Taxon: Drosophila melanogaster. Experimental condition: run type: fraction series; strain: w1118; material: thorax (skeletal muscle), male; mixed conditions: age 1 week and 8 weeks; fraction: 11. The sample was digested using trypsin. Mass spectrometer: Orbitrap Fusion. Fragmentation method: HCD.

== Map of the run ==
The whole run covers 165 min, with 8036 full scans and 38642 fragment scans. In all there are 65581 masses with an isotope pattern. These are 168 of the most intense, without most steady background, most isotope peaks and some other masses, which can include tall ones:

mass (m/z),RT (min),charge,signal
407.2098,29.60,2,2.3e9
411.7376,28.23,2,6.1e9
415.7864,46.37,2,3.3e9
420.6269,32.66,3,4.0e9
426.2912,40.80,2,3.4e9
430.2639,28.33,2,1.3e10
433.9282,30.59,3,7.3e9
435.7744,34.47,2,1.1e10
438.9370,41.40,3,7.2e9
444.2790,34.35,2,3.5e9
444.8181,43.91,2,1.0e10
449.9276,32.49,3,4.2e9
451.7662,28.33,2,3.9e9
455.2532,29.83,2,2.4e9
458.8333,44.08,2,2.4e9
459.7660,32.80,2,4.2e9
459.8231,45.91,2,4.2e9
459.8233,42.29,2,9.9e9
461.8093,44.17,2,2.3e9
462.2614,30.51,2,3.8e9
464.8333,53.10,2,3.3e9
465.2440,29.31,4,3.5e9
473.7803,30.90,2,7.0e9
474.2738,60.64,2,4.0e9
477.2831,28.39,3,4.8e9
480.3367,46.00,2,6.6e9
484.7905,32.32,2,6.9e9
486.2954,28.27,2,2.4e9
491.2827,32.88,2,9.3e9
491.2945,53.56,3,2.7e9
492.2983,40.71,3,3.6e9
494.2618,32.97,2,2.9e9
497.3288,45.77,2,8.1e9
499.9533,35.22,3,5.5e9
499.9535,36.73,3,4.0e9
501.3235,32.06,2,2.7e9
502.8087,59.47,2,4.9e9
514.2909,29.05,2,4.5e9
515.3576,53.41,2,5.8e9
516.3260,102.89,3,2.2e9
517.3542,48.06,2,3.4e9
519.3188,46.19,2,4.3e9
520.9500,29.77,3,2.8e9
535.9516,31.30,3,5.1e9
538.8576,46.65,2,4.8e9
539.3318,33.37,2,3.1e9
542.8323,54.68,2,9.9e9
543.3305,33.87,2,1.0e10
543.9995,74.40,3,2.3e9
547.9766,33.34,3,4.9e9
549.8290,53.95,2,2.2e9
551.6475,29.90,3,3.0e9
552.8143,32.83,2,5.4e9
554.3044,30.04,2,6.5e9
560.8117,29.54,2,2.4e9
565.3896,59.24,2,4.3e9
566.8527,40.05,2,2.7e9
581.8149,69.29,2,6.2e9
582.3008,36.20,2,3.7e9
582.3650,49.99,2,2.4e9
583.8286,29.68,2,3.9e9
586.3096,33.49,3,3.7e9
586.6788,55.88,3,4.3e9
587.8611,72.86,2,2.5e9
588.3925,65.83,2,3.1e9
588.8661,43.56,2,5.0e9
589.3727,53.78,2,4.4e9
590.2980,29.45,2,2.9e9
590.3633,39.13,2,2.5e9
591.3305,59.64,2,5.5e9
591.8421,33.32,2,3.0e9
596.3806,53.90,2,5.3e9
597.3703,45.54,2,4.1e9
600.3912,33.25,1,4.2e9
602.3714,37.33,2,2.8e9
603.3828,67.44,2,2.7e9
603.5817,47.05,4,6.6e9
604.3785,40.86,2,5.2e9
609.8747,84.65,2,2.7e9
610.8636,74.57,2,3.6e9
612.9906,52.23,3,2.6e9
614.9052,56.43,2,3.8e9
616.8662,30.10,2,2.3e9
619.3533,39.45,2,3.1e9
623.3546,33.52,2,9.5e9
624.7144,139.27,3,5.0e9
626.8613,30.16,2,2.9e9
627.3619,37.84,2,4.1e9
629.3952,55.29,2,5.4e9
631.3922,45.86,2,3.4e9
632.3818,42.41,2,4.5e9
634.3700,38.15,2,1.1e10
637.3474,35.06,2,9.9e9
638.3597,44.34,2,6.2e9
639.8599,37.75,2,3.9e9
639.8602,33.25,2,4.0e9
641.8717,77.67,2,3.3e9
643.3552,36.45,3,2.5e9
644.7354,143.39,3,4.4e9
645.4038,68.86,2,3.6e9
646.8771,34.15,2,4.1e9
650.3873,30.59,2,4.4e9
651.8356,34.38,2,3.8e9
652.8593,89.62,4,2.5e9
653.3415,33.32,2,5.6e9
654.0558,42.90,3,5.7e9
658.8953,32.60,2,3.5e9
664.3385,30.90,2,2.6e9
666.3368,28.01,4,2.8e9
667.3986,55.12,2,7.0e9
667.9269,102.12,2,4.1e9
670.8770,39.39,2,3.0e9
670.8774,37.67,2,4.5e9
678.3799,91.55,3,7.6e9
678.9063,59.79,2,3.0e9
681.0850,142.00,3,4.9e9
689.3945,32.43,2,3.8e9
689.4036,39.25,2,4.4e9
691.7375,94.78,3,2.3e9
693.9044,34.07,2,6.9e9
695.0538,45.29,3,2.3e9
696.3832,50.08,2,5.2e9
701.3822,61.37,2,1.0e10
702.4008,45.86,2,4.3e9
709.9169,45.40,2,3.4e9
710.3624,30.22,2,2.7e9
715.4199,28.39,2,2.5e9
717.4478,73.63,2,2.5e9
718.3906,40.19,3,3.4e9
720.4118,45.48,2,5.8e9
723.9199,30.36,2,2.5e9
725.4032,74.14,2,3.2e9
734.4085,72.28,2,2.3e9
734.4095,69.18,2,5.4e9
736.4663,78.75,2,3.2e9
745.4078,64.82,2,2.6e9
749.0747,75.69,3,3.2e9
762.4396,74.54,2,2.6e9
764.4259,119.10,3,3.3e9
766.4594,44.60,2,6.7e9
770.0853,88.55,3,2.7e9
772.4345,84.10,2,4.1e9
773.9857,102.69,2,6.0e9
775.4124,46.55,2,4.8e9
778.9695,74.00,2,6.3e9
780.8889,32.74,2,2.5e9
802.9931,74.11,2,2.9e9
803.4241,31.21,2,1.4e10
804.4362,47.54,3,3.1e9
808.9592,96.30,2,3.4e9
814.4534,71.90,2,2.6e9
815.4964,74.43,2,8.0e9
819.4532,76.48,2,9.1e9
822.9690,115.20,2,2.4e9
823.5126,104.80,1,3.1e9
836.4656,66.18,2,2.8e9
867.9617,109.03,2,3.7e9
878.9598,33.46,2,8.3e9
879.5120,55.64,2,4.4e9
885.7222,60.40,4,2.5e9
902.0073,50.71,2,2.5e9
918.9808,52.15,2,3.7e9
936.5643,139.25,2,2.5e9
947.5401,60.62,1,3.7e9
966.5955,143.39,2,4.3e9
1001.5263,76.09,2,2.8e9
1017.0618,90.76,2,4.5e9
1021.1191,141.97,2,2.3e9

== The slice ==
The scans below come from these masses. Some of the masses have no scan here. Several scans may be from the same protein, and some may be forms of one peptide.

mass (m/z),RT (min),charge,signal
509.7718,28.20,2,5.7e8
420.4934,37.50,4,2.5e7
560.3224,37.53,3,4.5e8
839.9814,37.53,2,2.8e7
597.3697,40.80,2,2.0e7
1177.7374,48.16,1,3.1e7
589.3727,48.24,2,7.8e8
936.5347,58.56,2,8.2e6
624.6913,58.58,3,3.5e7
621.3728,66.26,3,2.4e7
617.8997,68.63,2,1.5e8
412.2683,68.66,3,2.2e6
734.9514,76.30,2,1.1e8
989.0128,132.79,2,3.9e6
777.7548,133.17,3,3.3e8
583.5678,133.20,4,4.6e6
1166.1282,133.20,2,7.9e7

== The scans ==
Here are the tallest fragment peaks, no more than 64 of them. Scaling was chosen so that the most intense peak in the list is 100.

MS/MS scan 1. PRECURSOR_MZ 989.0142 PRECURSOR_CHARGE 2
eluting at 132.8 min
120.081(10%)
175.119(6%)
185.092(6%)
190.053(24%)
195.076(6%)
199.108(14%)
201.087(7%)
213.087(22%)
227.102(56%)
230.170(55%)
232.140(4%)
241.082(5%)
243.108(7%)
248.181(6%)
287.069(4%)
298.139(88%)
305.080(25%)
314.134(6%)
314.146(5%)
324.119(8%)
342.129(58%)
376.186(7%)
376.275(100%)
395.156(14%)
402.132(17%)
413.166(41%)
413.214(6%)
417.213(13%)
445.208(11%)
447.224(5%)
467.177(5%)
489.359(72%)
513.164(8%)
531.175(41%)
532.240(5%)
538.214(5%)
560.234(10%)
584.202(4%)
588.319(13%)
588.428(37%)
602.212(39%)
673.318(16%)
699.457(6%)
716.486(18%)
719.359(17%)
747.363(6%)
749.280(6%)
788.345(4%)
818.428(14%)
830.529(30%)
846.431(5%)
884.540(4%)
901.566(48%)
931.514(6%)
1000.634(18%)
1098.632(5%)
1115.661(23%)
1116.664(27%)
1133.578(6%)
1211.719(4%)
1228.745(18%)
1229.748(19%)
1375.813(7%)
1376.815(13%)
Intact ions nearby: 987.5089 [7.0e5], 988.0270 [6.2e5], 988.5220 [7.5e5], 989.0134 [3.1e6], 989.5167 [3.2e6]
Best hit: (ac)-M(ox)DPEAFLDVANQVIK(tmt)
Confidence in the match: confident, 99%
Alternatives: -
Protein: GH25683p (Dmel\CG4239, Q9VXG9)
Fragment assignments: Imm-F (120.08) | int DP-CO (185.09) | b1 (190.05) | int PE-CO (199.11) | int EA (201.09) | int DP (213.09) | int PE (227.10) | intact tag (230.17) | b2-CH4SO (241.08) | int NQ (243.11) | b2-H2O (287.07) | int PEA (298.14) | b2 (305.08) | int ANQ (314.15) | int DPE-H2O (324.12) | int DPE (342.13) | int FLD (376.19) | y1 (376.28) | b3 (402.13) | int DPEA (413.17) | int VANQ (413.21) | int PEAF (445.21) | int AFLD (447.22) | b4-CH4SO (467.18) | y2 (489.36) | b4-H2O (513.16) | b4 (531.18) | b5-CH4SO (538.21) | b5-H2O (584.20) | y3 (588.43) | b5 (602.21) | int PEAFLD (673.32) | y4-NH3 (699.46) | y4 (716.49) | b6 (749.28) | y5 (830.53) | y6-NH3 (884.54) | y6 (901.57) | y7 (1000.63) | y8-NH3 (1098.63) | y8 (1115.66) | y8 isotope (1116.66) | y9-NH3 (1211.72) | y9 (1228.75) | y9 isotope (1229.75) | y10 (1375.81)

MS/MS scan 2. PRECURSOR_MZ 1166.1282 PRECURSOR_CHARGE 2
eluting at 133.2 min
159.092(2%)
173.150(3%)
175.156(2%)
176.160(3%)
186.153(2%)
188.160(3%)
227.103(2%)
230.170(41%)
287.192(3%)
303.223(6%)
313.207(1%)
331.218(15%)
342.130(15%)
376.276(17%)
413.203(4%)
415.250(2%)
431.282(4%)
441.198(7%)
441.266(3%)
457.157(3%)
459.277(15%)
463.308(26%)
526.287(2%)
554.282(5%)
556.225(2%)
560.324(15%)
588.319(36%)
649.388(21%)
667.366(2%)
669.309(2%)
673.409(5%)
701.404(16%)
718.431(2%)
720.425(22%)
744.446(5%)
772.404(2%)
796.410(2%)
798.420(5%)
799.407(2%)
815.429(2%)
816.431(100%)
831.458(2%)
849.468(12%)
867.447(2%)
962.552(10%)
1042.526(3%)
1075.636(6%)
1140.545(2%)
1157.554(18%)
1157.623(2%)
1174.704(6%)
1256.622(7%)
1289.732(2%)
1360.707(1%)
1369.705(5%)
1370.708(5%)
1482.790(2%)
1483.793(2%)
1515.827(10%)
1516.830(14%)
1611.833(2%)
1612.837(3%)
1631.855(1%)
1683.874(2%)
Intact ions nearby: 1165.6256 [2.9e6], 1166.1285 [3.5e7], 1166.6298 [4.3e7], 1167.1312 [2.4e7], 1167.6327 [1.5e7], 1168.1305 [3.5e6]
Best hit: (tmt)-TQELDPEDVLLEAWSK(tmt)
Confidence in the match: confident, 99%
Alternatives: -
Protein: MIP03207p (CT39356, Q9VG88)
Fragment assignments: Imm-W (159.09) | int PE (227.10) | intact tag (230.17) | a1 (303.22) | b1 (331.22) | int DPE (342.13) | y1 (376.28) | a2 (431.28) | int PEDV (441.20) | b2-H2O (441.27) | int DPED (457.16) | b2 (459.28) | y2 (463.31) | int PEDVL (554.28) | a3 (560.32) | b3 (588.32) | y3 (649.39) | int PEDVLL (667.37) | a4 (673.41) | b4 (701.40) | y4 (720.43) | b5-H2O (798.42) | b5-NH3 (799.41) | b5 (816.43) | y5-H2O (831.46) | y5 (849.47) | y6 (962.55) | b7 (1042.53) | y7 (1075.64) | b8 (1157.55) | precursor-NH3++ (1157.62) | y8 (1174.70) | b9 (1256.62) | y9 (1289.73) | b10 (1369.71) | b10 isotope (1370.71) | b11 (1482.79) | b11 isotope (1483.79) | y11 (1515.83) | y11 isotope (1516.83) | b12 (1611.83) | y12-H2O (1612.84)

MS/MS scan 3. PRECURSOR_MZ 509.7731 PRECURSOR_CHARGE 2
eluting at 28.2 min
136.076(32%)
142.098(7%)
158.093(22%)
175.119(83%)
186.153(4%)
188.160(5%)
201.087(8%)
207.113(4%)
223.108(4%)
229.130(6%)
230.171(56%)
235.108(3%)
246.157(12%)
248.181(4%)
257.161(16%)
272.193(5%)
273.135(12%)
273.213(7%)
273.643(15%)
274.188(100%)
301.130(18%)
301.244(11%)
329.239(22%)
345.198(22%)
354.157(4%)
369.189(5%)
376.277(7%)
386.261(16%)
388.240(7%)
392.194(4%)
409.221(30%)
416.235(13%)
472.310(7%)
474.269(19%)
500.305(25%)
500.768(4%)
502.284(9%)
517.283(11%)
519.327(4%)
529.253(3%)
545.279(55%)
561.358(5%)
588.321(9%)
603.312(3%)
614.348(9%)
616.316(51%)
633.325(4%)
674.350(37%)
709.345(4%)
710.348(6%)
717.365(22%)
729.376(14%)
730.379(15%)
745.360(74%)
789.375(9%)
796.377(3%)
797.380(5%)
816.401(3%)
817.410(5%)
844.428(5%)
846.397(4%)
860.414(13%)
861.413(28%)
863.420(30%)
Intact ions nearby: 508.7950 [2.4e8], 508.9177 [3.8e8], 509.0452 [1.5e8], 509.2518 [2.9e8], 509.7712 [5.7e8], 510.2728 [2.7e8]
Best hit: (tmt)-DAEAEVR
Confidence in the match: confident, 99%
Alternatives: -
Protein: Serine/threonine-protein phosphatase PP2A 65 kDa regulatory subunit (Pp2A-29B, P36179)
Fragment assignments: y1-NH3 (158.09) | y1 (175.12) | int AE (201.09) | intact tag (230.17) | y2-NH3 (257.16) | y2 (274.19) | b1 (345.20) | a2 (388.24) | b2 (416.24) | y4 (474.27) | precursor-H2O++ (500.77) | a3 (517.28) | b3 (545.28) | a4 (588.32) | y5 (603.31) | b4 (616.32) | y6 (674.35) | a5 (717.37) | b5 (745.36) | b6 (844.43)

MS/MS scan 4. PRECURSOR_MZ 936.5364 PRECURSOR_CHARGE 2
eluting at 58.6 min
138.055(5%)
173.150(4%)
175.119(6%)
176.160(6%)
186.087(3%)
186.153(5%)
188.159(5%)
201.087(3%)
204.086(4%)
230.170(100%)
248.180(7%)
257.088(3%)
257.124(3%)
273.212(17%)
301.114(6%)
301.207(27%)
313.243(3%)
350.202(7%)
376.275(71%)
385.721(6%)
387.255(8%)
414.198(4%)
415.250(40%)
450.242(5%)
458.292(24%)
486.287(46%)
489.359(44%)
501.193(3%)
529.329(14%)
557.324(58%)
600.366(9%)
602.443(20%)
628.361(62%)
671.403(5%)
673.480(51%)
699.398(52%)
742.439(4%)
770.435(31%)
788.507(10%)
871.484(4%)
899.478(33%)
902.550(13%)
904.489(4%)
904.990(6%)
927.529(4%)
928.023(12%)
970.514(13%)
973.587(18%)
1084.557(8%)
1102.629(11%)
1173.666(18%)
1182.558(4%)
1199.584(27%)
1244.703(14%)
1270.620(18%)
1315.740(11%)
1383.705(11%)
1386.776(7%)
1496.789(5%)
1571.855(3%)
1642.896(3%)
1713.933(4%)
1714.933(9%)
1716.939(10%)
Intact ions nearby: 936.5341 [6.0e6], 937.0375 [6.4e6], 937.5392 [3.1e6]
Best hit: (tmt)-ANAAAAAEANDALLK(tmt)
Confidence in the match: confident, 99%
Alternatives: -
Protein: GIGYF family protein Gyf (Gyf, Q7KQM6)
Fragment assignments: int NA (186.09) | int AE (201.09) | intact tag (230.17) | int NAA (257.12) | a1 (273.21) | int AND (301.11) | b1 (301.21) | y1 (376.28) | a2 (387.26) | int NDAL (414.20) | b2 (415.25) | a3 (458.29) | b3 (486.29) | y2 (489.36) | a4 (529.33) | b4 (557.32) | a5 (600.37) | y3 (602.44) | b5 (628.36) | a6 (671.40) | y4 (673.48) | b6 (699.40) | a7 (742.44) | b7 (770.44) | y5 (788.51) | a8 (871.48) | b8 (899.48) | y6 (902.55) | precursor-H2O++ (927.53) | precursor-NH3++ (928.02) | b9 (970.51) | y7 (973.59) | b10 (1084.56) | y8 (1102.63) | y9 (1173.67) | b11-NH3 (1182.56) | b11 (1199.58) | y10 (1244.70) | b12 (1270.62) | y11 (1315.74) | b13 (1383.71) | y12 (1386.78) | b14 (1496.79) | y14 (1571.86)

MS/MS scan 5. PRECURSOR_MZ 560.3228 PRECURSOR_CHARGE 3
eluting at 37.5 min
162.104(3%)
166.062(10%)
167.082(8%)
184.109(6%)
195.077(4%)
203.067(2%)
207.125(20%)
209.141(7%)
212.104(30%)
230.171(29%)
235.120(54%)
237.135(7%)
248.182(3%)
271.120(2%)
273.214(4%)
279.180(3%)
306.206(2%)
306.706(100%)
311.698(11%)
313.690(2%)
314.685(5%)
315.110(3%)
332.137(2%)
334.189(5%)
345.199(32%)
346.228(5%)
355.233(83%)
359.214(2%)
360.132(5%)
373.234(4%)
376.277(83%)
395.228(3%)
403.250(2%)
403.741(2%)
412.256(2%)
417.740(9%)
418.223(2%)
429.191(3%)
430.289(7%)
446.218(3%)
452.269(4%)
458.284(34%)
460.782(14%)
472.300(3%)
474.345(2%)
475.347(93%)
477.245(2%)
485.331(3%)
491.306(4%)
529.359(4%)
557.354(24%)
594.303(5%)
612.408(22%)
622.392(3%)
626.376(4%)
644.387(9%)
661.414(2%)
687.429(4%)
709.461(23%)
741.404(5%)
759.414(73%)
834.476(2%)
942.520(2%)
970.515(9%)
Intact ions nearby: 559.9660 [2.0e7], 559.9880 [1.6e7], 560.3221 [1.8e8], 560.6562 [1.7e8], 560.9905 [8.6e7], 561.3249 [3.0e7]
Best hit: (tmt)-DLVSDPNPHVK(tmt)
Confidence in the match: confident, 99%
Alternatives: -
Protein: Serine/threonine-protein phosphatase PP2A 65 kDa regulatory subunit (Pp2A-29B, P36179)
Fragment assignments: int PN-CO (184.11) | int SD (203.07) | int PH-CO (207.13) | int HV-CO (209.14) | int PN (212.10) | intact tag (230.17) | int PH (235.12) | int HV (237.14) | y3++ (306.71) | int PHV (334.19) | b1 (345.20) | y4++ (355.23) | y1 (376.28) | y5-NH3++ (403.74) | y5++ (412.26) | a2 (430.29) | int PNPH (446.22) | y6-NH3++ (452.27) | b2 (458.28) | y6++ (460.78) | y2 (475.35) | a3 (529.36) | b3 (557.35) | b9-NH3++ (594.30) | y3 (612.41) | b4-H2O (626.38) | b4 (644.39) | y4 (709.46) | b5-H2O (741.40) | b5 (759.41) | a7 (942.52) | b7 (970.52)

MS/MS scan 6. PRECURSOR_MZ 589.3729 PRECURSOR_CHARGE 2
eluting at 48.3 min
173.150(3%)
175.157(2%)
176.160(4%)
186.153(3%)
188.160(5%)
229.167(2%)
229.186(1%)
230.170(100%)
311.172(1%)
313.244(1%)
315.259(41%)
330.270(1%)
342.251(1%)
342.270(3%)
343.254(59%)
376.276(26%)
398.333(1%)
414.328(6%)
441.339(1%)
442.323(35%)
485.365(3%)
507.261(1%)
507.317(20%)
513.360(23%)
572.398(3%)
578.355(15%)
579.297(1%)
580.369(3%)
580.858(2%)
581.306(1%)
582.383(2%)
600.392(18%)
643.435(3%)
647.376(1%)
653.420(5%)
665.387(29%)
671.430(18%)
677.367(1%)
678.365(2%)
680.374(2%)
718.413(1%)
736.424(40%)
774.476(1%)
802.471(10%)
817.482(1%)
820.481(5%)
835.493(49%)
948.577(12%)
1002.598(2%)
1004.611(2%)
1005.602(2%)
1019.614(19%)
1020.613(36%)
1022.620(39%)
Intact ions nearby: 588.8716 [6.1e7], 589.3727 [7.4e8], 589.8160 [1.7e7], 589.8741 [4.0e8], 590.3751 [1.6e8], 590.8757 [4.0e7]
Best hit: (tmt)-IVASAMK(tmt)
Confidence in the match: confident, 99%
Alternatives: -
Protein: GH25683p (Dmel\CG4239, Q9VXG9)
Fragment assignments: intact tag (230.17) | a1 (315.26) | b1 (343.25) | y1 (376.28) | a2 (414.33) | b2 (442.32) | a3 (485.37) | y2 (507.32) | b3 (513.36) | a4 (572.40) | y3 (578.36) | precursor-H2O++ (580.37) | precursor-NH3++ (580.86) | b4-H2O (582.38) | b4 (600.39) | a5 (643.44) | y4-H2O (647.38) | b5-H2O (653.42) | y4 (665.39) | b5 (671.43) | y5-H2O (718.41) | y5 (736.42) | a6 (774.48) | b6 (802.47) | y6-H2O (817.48) | y6 (835.49)

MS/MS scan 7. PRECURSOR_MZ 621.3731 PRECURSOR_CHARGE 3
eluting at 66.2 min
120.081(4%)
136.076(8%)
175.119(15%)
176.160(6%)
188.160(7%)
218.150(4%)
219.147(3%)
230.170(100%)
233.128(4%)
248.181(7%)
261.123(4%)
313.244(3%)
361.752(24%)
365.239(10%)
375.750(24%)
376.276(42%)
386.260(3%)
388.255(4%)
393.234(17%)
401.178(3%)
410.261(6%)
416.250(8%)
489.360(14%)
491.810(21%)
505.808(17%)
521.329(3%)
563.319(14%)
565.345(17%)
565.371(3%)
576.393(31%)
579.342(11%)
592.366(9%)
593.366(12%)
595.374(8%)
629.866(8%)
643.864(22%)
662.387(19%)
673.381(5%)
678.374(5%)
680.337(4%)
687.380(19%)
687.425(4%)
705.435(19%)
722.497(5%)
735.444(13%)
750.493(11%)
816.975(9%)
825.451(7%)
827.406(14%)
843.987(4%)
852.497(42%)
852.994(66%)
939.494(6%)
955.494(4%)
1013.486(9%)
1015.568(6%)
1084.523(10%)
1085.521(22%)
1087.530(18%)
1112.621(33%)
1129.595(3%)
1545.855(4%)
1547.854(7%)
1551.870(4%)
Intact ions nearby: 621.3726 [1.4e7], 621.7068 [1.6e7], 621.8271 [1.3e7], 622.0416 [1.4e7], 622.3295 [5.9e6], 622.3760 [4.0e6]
Best hit: (tmt)-YK(tmt)PYFESIK(tmt)
Confidence in the match: confident, 99%
Alternatives: -
Protein: IP12392p (Dmel\CG31436, Q8IMT3)
Fragment assignments: Imm-F (120.08) | Imm-Y (136.08) | intact tag (230.17) | int PY-CO (233.13) | int PY (261.12) | a1 (365.24) | b2++ (375.75) | y1 (376.28) | b1 (393.23) | y2 (489.36) | b4++ (505.81) | y3 (576.39) | b5++ (579.34) | b6++ (643.86) | b7-H2O++ (678.37) | b7++ (687.38) | y4-H2O (687.43) | y4 (705.44) | a2 (722.50) | y8++ (735.44) | b2 (750.49) | y5 (852.50) | y6 (1015.57) | y7 (1112.62)

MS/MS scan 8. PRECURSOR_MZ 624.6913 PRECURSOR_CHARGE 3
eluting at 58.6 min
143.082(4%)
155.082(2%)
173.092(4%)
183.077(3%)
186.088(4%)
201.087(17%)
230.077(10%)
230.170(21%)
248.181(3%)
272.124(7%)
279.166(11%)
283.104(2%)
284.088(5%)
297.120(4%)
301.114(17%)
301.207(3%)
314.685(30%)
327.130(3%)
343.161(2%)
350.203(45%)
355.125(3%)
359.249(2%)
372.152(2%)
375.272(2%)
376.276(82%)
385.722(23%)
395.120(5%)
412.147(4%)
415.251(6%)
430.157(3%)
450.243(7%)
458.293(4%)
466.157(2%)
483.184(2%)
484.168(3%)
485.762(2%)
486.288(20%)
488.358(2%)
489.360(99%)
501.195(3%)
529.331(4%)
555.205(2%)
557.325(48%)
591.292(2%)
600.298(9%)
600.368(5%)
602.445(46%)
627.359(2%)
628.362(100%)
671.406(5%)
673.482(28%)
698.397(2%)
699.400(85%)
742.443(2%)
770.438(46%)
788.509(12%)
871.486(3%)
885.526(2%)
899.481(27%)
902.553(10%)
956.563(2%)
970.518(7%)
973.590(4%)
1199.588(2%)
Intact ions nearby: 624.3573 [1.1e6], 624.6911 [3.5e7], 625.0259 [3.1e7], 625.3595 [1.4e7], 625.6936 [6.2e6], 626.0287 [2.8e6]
The same neutral mass as scan 4, at another charge and at about the same time. Recurring here: scan 4's b11, y1, y2, y3, y4, y5, y6 and y7.
Best hit: (tmt)-ANAAAAAEANDALLK(tmt)
Confidence in the match: confident, 99%
Alternatives: -
Protein: GIGYF family protein Gyf (Gyf, Q7KQM6)
Fragment assignments: int AA (143.08) | int AE-CO (173.09) | int AE-H2O (183.08) | int NA (186.09) | int AE (201.09) | int ND (230.08) | intact tag (230.17) | int AAE (272.12) | int AND (301.11) | b1 (301.21) | int AAAE (343.16) | y1-NH3 (359.25) | int ANDA (372.15) | y1 (376.28) | b2 (415.25) | int EAND (430.16) | a3 (458.29) | b3 (486.29) | y2 (489.36) | a4 (529.33) | b4 (557.33) | a5 (600.37) | y3 (602.45) | b5 (628.36) | a6 (671.41) | y4 (673.48) | b6 (699.40) | a7 (742.44) | b7 (770.44) | y5 (788.51) | a8 (871.49) | y6-NH3 (885.53) | b8 (899.48) | y6 (902.55) | y7-NH3 (956.56) | b9 (970.52) | y7 (973.59) | b11 (1199.59)

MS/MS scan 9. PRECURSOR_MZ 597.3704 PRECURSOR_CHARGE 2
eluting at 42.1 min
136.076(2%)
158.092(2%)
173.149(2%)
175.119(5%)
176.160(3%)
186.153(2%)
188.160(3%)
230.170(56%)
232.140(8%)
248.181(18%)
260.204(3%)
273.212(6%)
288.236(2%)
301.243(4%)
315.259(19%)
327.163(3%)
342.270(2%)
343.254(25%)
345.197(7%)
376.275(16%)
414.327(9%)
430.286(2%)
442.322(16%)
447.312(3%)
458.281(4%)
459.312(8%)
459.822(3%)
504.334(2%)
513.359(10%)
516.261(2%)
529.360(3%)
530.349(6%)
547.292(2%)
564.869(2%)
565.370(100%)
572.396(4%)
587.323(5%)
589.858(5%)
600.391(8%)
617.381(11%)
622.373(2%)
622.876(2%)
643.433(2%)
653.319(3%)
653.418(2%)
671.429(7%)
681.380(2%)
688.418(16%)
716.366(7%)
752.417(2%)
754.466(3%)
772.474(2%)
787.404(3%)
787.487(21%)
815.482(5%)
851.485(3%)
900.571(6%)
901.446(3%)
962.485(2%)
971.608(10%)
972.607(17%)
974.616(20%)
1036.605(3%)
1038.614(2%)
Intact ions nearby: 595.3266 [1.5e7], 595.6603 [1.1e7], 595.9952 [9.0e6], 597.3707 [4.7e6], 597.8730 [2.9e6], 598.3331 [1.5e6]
Relative to scan 6, the neutral mass is about 16.00 Da heavier. Shared peaks include that scan's b1, b2, b3, b4, b5 and y1. Shifted by that mass: scan 6's y4 to 681.38, y5 to 752.42, y6 to 851.49.
Best hit: (tmt)-IVASAM(ox)K(tmt)
Confidence in the match: confident, 99%
Alternatives: -
Protein: GH25683p (Dmel\CG4239, Q9VXG9)
Fragment assignments: intact tag (230.17) | a1 (315.26) | b1 (343.25) | y1 (376.28) | a2 (414.33) | b2 (442.32) | y2-CH4SO (459.31) | b3 (513.36) | y3-CH4SO (530.35) | precursor-CH4SO++ (565.37) | a4 (572.40) | b4 (600.39) | y4-CH4SO (617.38) | a5 (643.43) | b5-H2O (653.42) | b5 (671.43) | y4 (681.38) | y5-CH4SO (688.42) | y5 (752.42) | b6-CH4SO (754.47) | y6-CH4SO (787.49) | y6 (851.49)

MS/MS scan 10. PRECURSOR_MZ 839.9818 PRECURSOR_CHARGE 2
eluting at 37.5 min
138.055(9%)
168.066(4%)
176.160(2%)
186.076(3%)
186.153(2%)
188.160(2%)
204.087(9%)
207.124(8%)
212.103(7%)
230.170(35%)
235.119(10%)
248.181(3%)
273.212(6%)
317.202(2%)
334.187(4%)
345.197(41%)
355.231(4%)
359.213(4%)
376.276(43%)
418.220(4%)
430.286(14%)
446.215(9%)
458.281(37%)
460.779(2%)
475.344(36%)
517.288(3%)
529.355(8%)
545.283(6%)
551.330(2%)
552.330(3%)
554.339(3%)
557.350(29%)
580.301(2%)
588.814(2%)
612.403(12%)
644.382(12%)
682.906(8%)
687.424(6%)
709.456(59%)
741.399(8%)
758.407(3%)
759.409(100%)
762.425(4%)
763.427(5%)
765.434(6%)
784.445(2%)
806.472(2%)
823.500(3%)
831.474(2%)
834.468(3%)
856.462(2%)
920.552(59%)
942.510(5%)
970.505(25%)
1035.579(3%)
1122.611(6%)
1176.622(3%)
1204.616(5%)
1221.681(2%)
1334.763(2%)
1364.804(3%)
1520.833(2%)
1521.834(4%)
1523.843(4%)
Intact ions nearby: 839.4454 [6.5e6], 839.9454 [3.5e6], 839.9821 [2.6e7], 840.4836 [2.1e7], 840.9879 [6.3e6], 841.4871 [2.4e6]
The same neutral mass as scan 5, in a different charge state and at about the same time. Recurring here: scan 5's b4, b5, b7, y1, y2, y3, y4 and y6++.
Best hit: (tmt)-DLVSDPNPHVK(tmt)
Confidence in the match: confident, 99%
Alternatives: -
Protein: Serine/threonine-protein phosphatase PP2A 65 kDa regulatory subunit (Pp2A-29B, P36179)
Fragment assignments: int PH-CO (207.12) | int PN (212.10) | intact tag (230.17) | int PH (235.12) | a1 (317.20) | int PHV (334.19) | b1 (345.20) | y1 (376.28) | a2 (430.29) | int PNPH (446.22) | b2 (458.28) | y6++ (460.78) | y2 (475.34) | a3 (529.36) | int PNPHV (545.28) | b3 (557.35) | y3 (612.40) | b4 (644.38) | y4 (709.46) | b5-H2O (741.40) | b5 (759.41) | y5-NH3 (806.47) | y5 (823.50) | precursor-NH3++ (831.47) | b6 (856.46) | y6 (920.55) | a7 (942.51) | b7 (970.51) | y7 (1035.58) | y8 (1122.61) | a9 (1176.62) | b9 (1204.62) | y9 (1221.68) | y10 (1334.76)

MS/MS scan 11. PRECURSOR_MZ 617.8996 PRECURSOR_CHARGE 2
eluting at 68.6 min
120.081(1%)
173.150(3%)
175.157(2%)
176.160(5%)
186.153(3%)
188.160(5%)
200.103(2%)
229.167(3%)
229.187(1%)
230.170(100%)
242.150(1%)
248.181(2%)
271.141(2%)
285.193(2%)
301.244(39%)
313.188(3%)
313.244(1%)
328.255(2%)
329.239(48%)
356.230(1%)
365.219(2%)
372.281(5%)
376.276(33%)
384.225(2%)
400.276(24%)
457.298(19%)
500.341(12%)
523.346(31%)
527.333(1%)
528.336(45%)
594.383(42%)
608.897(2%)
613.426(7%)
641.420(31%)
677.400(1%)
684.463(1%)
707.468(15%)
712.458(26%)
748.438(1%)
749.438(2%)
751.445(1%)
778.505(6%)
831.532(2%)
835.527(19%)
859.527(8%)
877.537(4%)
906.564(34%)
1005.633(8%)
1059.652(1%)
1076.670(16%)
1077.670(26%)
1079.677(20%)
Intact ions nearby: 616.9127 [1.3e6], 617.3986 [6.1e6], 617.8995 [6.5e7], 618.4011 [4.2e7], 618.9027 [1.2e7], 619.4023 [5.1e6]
Best hit: (tmt)-VAGAIAFK(tmt)
Confidence in the match: confident, 99%
Alternatives: -
Protein: Exportin-2 (Cse1, Q9XZU1)
Fragment assignments: Imm-F (120.08) | int AGA (200.10) | intact tag (230.17) | int GAI (242.15) | a1 (301.24) | int AGAI (313.19) | b1 (329.24) | a2 (372.28) | y1 (376.28) | b2 (400.28) | b3 (457.30) | a4 (500.34) | y2 (523.35) | b4 (528.34) | y3 (594.38) | precursor-H2O++ (608.90) | a5 (613.43) | b5 (641.42) | a6 (684.46) | y4 (707.47) | b6 (712.46) | y5 (778.51) | a7 (831.53) | y6 (835.53) | b7 (859.53) | y7 (906.56)

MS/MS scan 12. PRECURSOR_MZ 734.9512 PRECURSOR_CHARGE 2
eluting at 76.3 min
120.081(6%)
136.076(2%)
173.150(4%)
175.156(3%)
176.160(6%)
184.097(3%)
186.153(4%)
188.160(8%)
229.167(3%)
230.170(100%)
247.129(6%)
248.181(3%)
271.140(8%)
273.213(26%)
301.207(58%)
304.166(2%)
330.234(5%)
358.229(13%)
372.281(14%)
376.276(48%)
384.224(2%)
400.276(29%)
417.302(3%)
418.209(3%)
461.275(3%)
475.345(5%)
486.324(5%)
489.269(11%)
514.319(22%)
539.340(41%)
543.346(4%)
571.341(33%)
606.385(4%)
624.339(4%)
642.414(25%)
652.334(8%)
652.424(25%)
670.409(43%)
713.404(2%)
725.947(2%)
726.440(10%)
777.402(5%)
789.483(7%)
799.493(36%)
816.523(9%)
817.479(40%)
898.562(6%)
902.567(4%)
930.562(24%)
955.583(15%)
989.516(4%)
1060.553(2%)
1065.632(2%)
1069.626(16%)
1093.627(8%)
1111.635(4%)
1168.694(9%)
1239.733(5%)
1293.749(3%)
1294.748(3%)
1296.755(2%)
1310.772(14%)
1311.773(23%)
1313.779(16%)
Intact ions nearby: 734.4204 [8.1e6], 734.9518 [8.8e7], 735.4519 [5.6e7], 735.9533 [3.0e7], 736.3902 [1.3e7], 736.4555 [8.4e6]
Best hit: (tmt)-AVNGVFLYK(tmt)
Confidence in the match: confident, 99%
Alternatives: -
Protein: GEO07753p1 (Dmel\CG11151, Q9VY92)
Fragment assignments: Imm-F (120.08) | Imm-Y (136.08) | intact tag (230.17) | int VNG (271.14) | a1 (273.21) | b1 (301.21) | int GVF (304.17) | a2 (372.28) | y1 (376.28) | b2 (400.28) | int NGVF (418.21) | a3 (486.32) | b3 (514.32) | y2 (539.34) | a4 (543.35) | b4 (571.34) | a5 (642.41) | y3 (652.42) | b5 (670.41) | precursor-H2O++ (725.95) | precursor-NH3++ (726.44) | a6 (789.48) | y4 (799.49) | b6 (817.48) | y5 (898.56) | a7 (902.57) | b7 (930.56) | y6 (955.58) | a8 (1065.63) | y7 (1069.63) | b8 (1093.63) | y8 (1168.69)

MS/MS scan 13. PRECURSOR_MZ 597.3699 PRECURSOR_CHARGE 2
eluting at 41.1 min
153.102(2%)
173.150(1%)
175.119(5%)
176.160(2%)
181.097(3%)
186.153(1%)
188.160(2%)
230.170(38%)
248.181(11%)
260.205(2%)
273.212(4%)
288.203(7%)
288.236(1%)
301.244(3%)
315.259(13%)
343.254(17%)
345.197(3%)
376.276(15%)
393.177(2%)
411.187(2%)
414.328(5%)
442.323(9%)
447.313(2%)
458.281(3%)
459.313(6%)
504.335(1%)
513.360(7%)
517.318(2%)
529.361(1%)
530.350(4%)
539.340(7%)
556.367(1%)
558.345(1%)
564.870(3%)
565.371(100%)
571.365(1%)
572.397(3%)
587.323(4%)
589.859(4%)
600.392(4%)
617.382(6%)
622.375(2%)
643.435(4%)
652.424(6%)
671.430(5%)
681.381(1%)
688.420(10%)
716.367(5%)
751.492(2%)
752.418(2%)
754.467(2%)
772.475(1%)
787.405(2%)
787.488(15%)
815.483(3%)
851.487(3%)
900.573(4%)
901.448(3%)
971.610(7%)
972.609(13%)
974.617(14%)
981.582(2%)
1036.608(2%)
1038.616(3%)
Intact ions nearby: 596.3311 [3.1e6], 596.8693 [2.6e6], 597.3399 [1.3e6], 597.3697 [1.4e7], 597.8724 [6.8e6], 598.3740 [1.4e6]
Same precursor as scan 9. Recurring here: that scan's b2, b3, b4, b5, y1, y4, y5 and y6.
Best hit: (tmt)-IVASAM(ox)K(tmt)
Confidence in the match: confident, 99%
Alternatives: -
Protein: GH25683p (Dmel\CG4239, Q9VXG9)
Fragment assignments: intact tag (230.17) | a1 (315.26) | b1 (343.25) | y1 (376.28) | a2 (414.33) | b2 (442.32) | y2-CH4SO (459.31) | b3 (513.36) | y3-CH4SO (530.35) | precursor-CH4SO++ (565.37) | a4 (572.40) | b4 (600.39) | y4-CH4SO (617.38) | a5 (643.44) | b5 (671.43) | y4 (681.38) | y5-CH4SO (688.42) | y5 (752.42) | b6-CH4SO (754.47) | y6-CH4SO (787.49) | y6 (851.49)

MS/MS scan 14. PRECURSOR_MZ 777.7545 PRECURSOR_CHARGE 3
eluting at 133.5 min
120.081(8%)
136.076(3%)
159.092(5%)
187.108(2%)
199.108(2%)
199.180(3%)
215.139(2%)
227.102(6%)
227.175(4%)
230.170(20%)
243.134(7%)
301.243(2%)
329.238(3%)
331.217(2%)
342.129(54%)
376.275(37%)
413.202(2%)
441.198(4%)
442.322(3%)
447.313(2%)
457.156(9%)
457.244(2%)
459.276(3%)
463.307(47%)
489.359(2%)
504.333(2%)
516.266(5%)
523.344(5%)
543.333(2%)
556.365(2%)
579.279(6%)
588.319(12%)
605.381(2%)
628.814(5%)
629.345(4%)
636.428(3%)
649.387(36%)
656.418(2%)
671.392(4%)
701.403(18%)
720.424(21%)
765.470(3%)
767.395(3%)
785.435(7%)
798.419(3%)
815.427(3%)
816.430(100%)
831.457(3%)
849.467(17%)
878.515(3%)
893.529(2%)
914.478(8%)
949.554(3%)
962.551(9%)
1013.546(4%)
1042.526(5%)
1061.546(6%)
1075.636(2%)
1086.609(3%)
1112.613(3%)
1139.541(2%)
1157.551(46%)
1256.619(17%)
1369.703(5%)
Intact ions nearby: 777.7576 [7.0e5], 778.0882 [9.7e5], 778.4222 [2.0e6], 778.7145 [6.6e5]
The same neutral mass as scan 2, in a different charge state and at about the same time. Recurring here: scan 2's b10, y1, y2, y3, y4, y5, y6 and y7.
Best hit: (tmt)-TQELDPEDVLLEAWSK(tmt)
Confidence in the match: confident, 99%
Alternatives: -
Protein: MIP03207p (CT39356, Q9VG88)
Fragment assignments: Imm-W (159.09) | int PE-CO (199.11) | int LL-CO (199.18) | int EL-CO (215.14) | int PE (227.10) | int LL (227.18) | intact tag (230.17) | int EL (243.13) | b1 (331.22) | int DPE (342.13) | y1 (376.28) | int PEDV (441.20) | int DPED (457.16) | b2 (459.28) | y2 (463.31) | b3 (588.32) | y3 (649.39) | b4 (701.40) | y4 (720.42) | b5-H2O (798.42) | b5 (816.43) | y5-H2O (831.46) | y5 (849.47) | y6 (962.55) | b7 (1042.53) | y7 (1075.64) | b8-H2O (1139.54) | b8 (1157.55) | b9 (1256.62) | b10 (1369.70)

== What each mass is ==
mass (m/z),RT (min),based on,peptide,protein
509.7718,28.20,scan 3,(tmt)-DAEAEVR,Pp2A-29B
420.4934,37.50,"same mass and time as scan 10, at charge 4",(tmt)-DLVSDPNPHVK(tmt),Pp2A-29B
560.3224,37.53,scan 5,(tmt)-DLVSDPNPHVK(tmt),Pp2A-29B
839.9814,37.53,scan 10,(tmt)-DLVSDPNPHVK(tmt),Pp2A-29B
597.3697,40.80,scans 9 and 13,(tmt)-IVASAM(ox)K(tmt),GH25683p (Q9VXG9)
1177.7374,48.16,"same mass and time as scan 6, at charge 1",(tmt)-IVASAMK(tmt),GH25683p (Q9VXG9)
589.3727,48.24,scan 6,(tmt)-IVASAMK(tmt),GH25683p (Q9VXG9)
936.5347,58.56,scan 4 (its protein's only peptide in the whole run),(tmt)-ANAAAAAEANDALLK(tmt),Gyf (rests on one peptide)
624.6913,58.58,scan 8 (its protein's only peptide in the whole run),(tmt)-ANAAAAAEANDALLK(tmt),Gyf (rests on one peptide)
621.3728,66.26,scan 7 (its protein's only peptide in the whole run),(tmt)-YK(tmt)PYFESIK(tmt),IP12392p (Q8IMT3) (rests on one peptide)
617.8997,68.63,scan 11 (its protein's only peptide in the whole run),(tmt)-VAGAIAFK(tmt),Cse1 (rests on one peptide)
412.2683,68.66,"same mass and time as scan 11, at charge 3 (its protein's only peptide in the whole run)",(tmt)-VAGAIAFK(tmt),Cse1 (rests on one peptide)
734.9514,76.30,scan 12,(tmt)-AVNGVFLYK(tmt),GEO07753p1 (Q9VY92)
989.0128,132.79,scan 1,(ac)-M(ox)DPEAFLDVANQVIK(tmt),GH25683p (Q9VXG9)
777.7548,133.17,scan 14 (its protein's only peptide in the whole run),(tmt)-TQELDPEDVLLEAWSK(tmt),MIP03207p (Q9VG88) (rests on one peptide)
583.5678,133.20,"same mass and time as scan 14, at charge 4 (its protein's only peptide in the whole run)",(tmt)-TQELDPEDVLLEAWSK(tmt),MIP03207p (Q9VG88) (rests on one peptide)
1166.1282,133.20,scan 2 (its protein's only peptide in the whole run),(tmt)-TQELDPEDVLLEAWSK(tmt),MIP03207p (Q9VG88) (rests on one peptide)

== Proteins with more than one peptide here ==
- Scans 1, 6, 9 and 13: 2 peptides of GH25683p (Dmel\CG4239, Q9VXG9). These scans cover residues 1-15 and 115-121 of its 276 residues.
- Scans 3, 5 and 10: 2 peptides of Serine/threonine-protein phosphatase PP2A 65 kDa regulatory subunit (Pp2A-29B, P36179). These scans cover residues 295-301 and 334-344 of its 591 residues.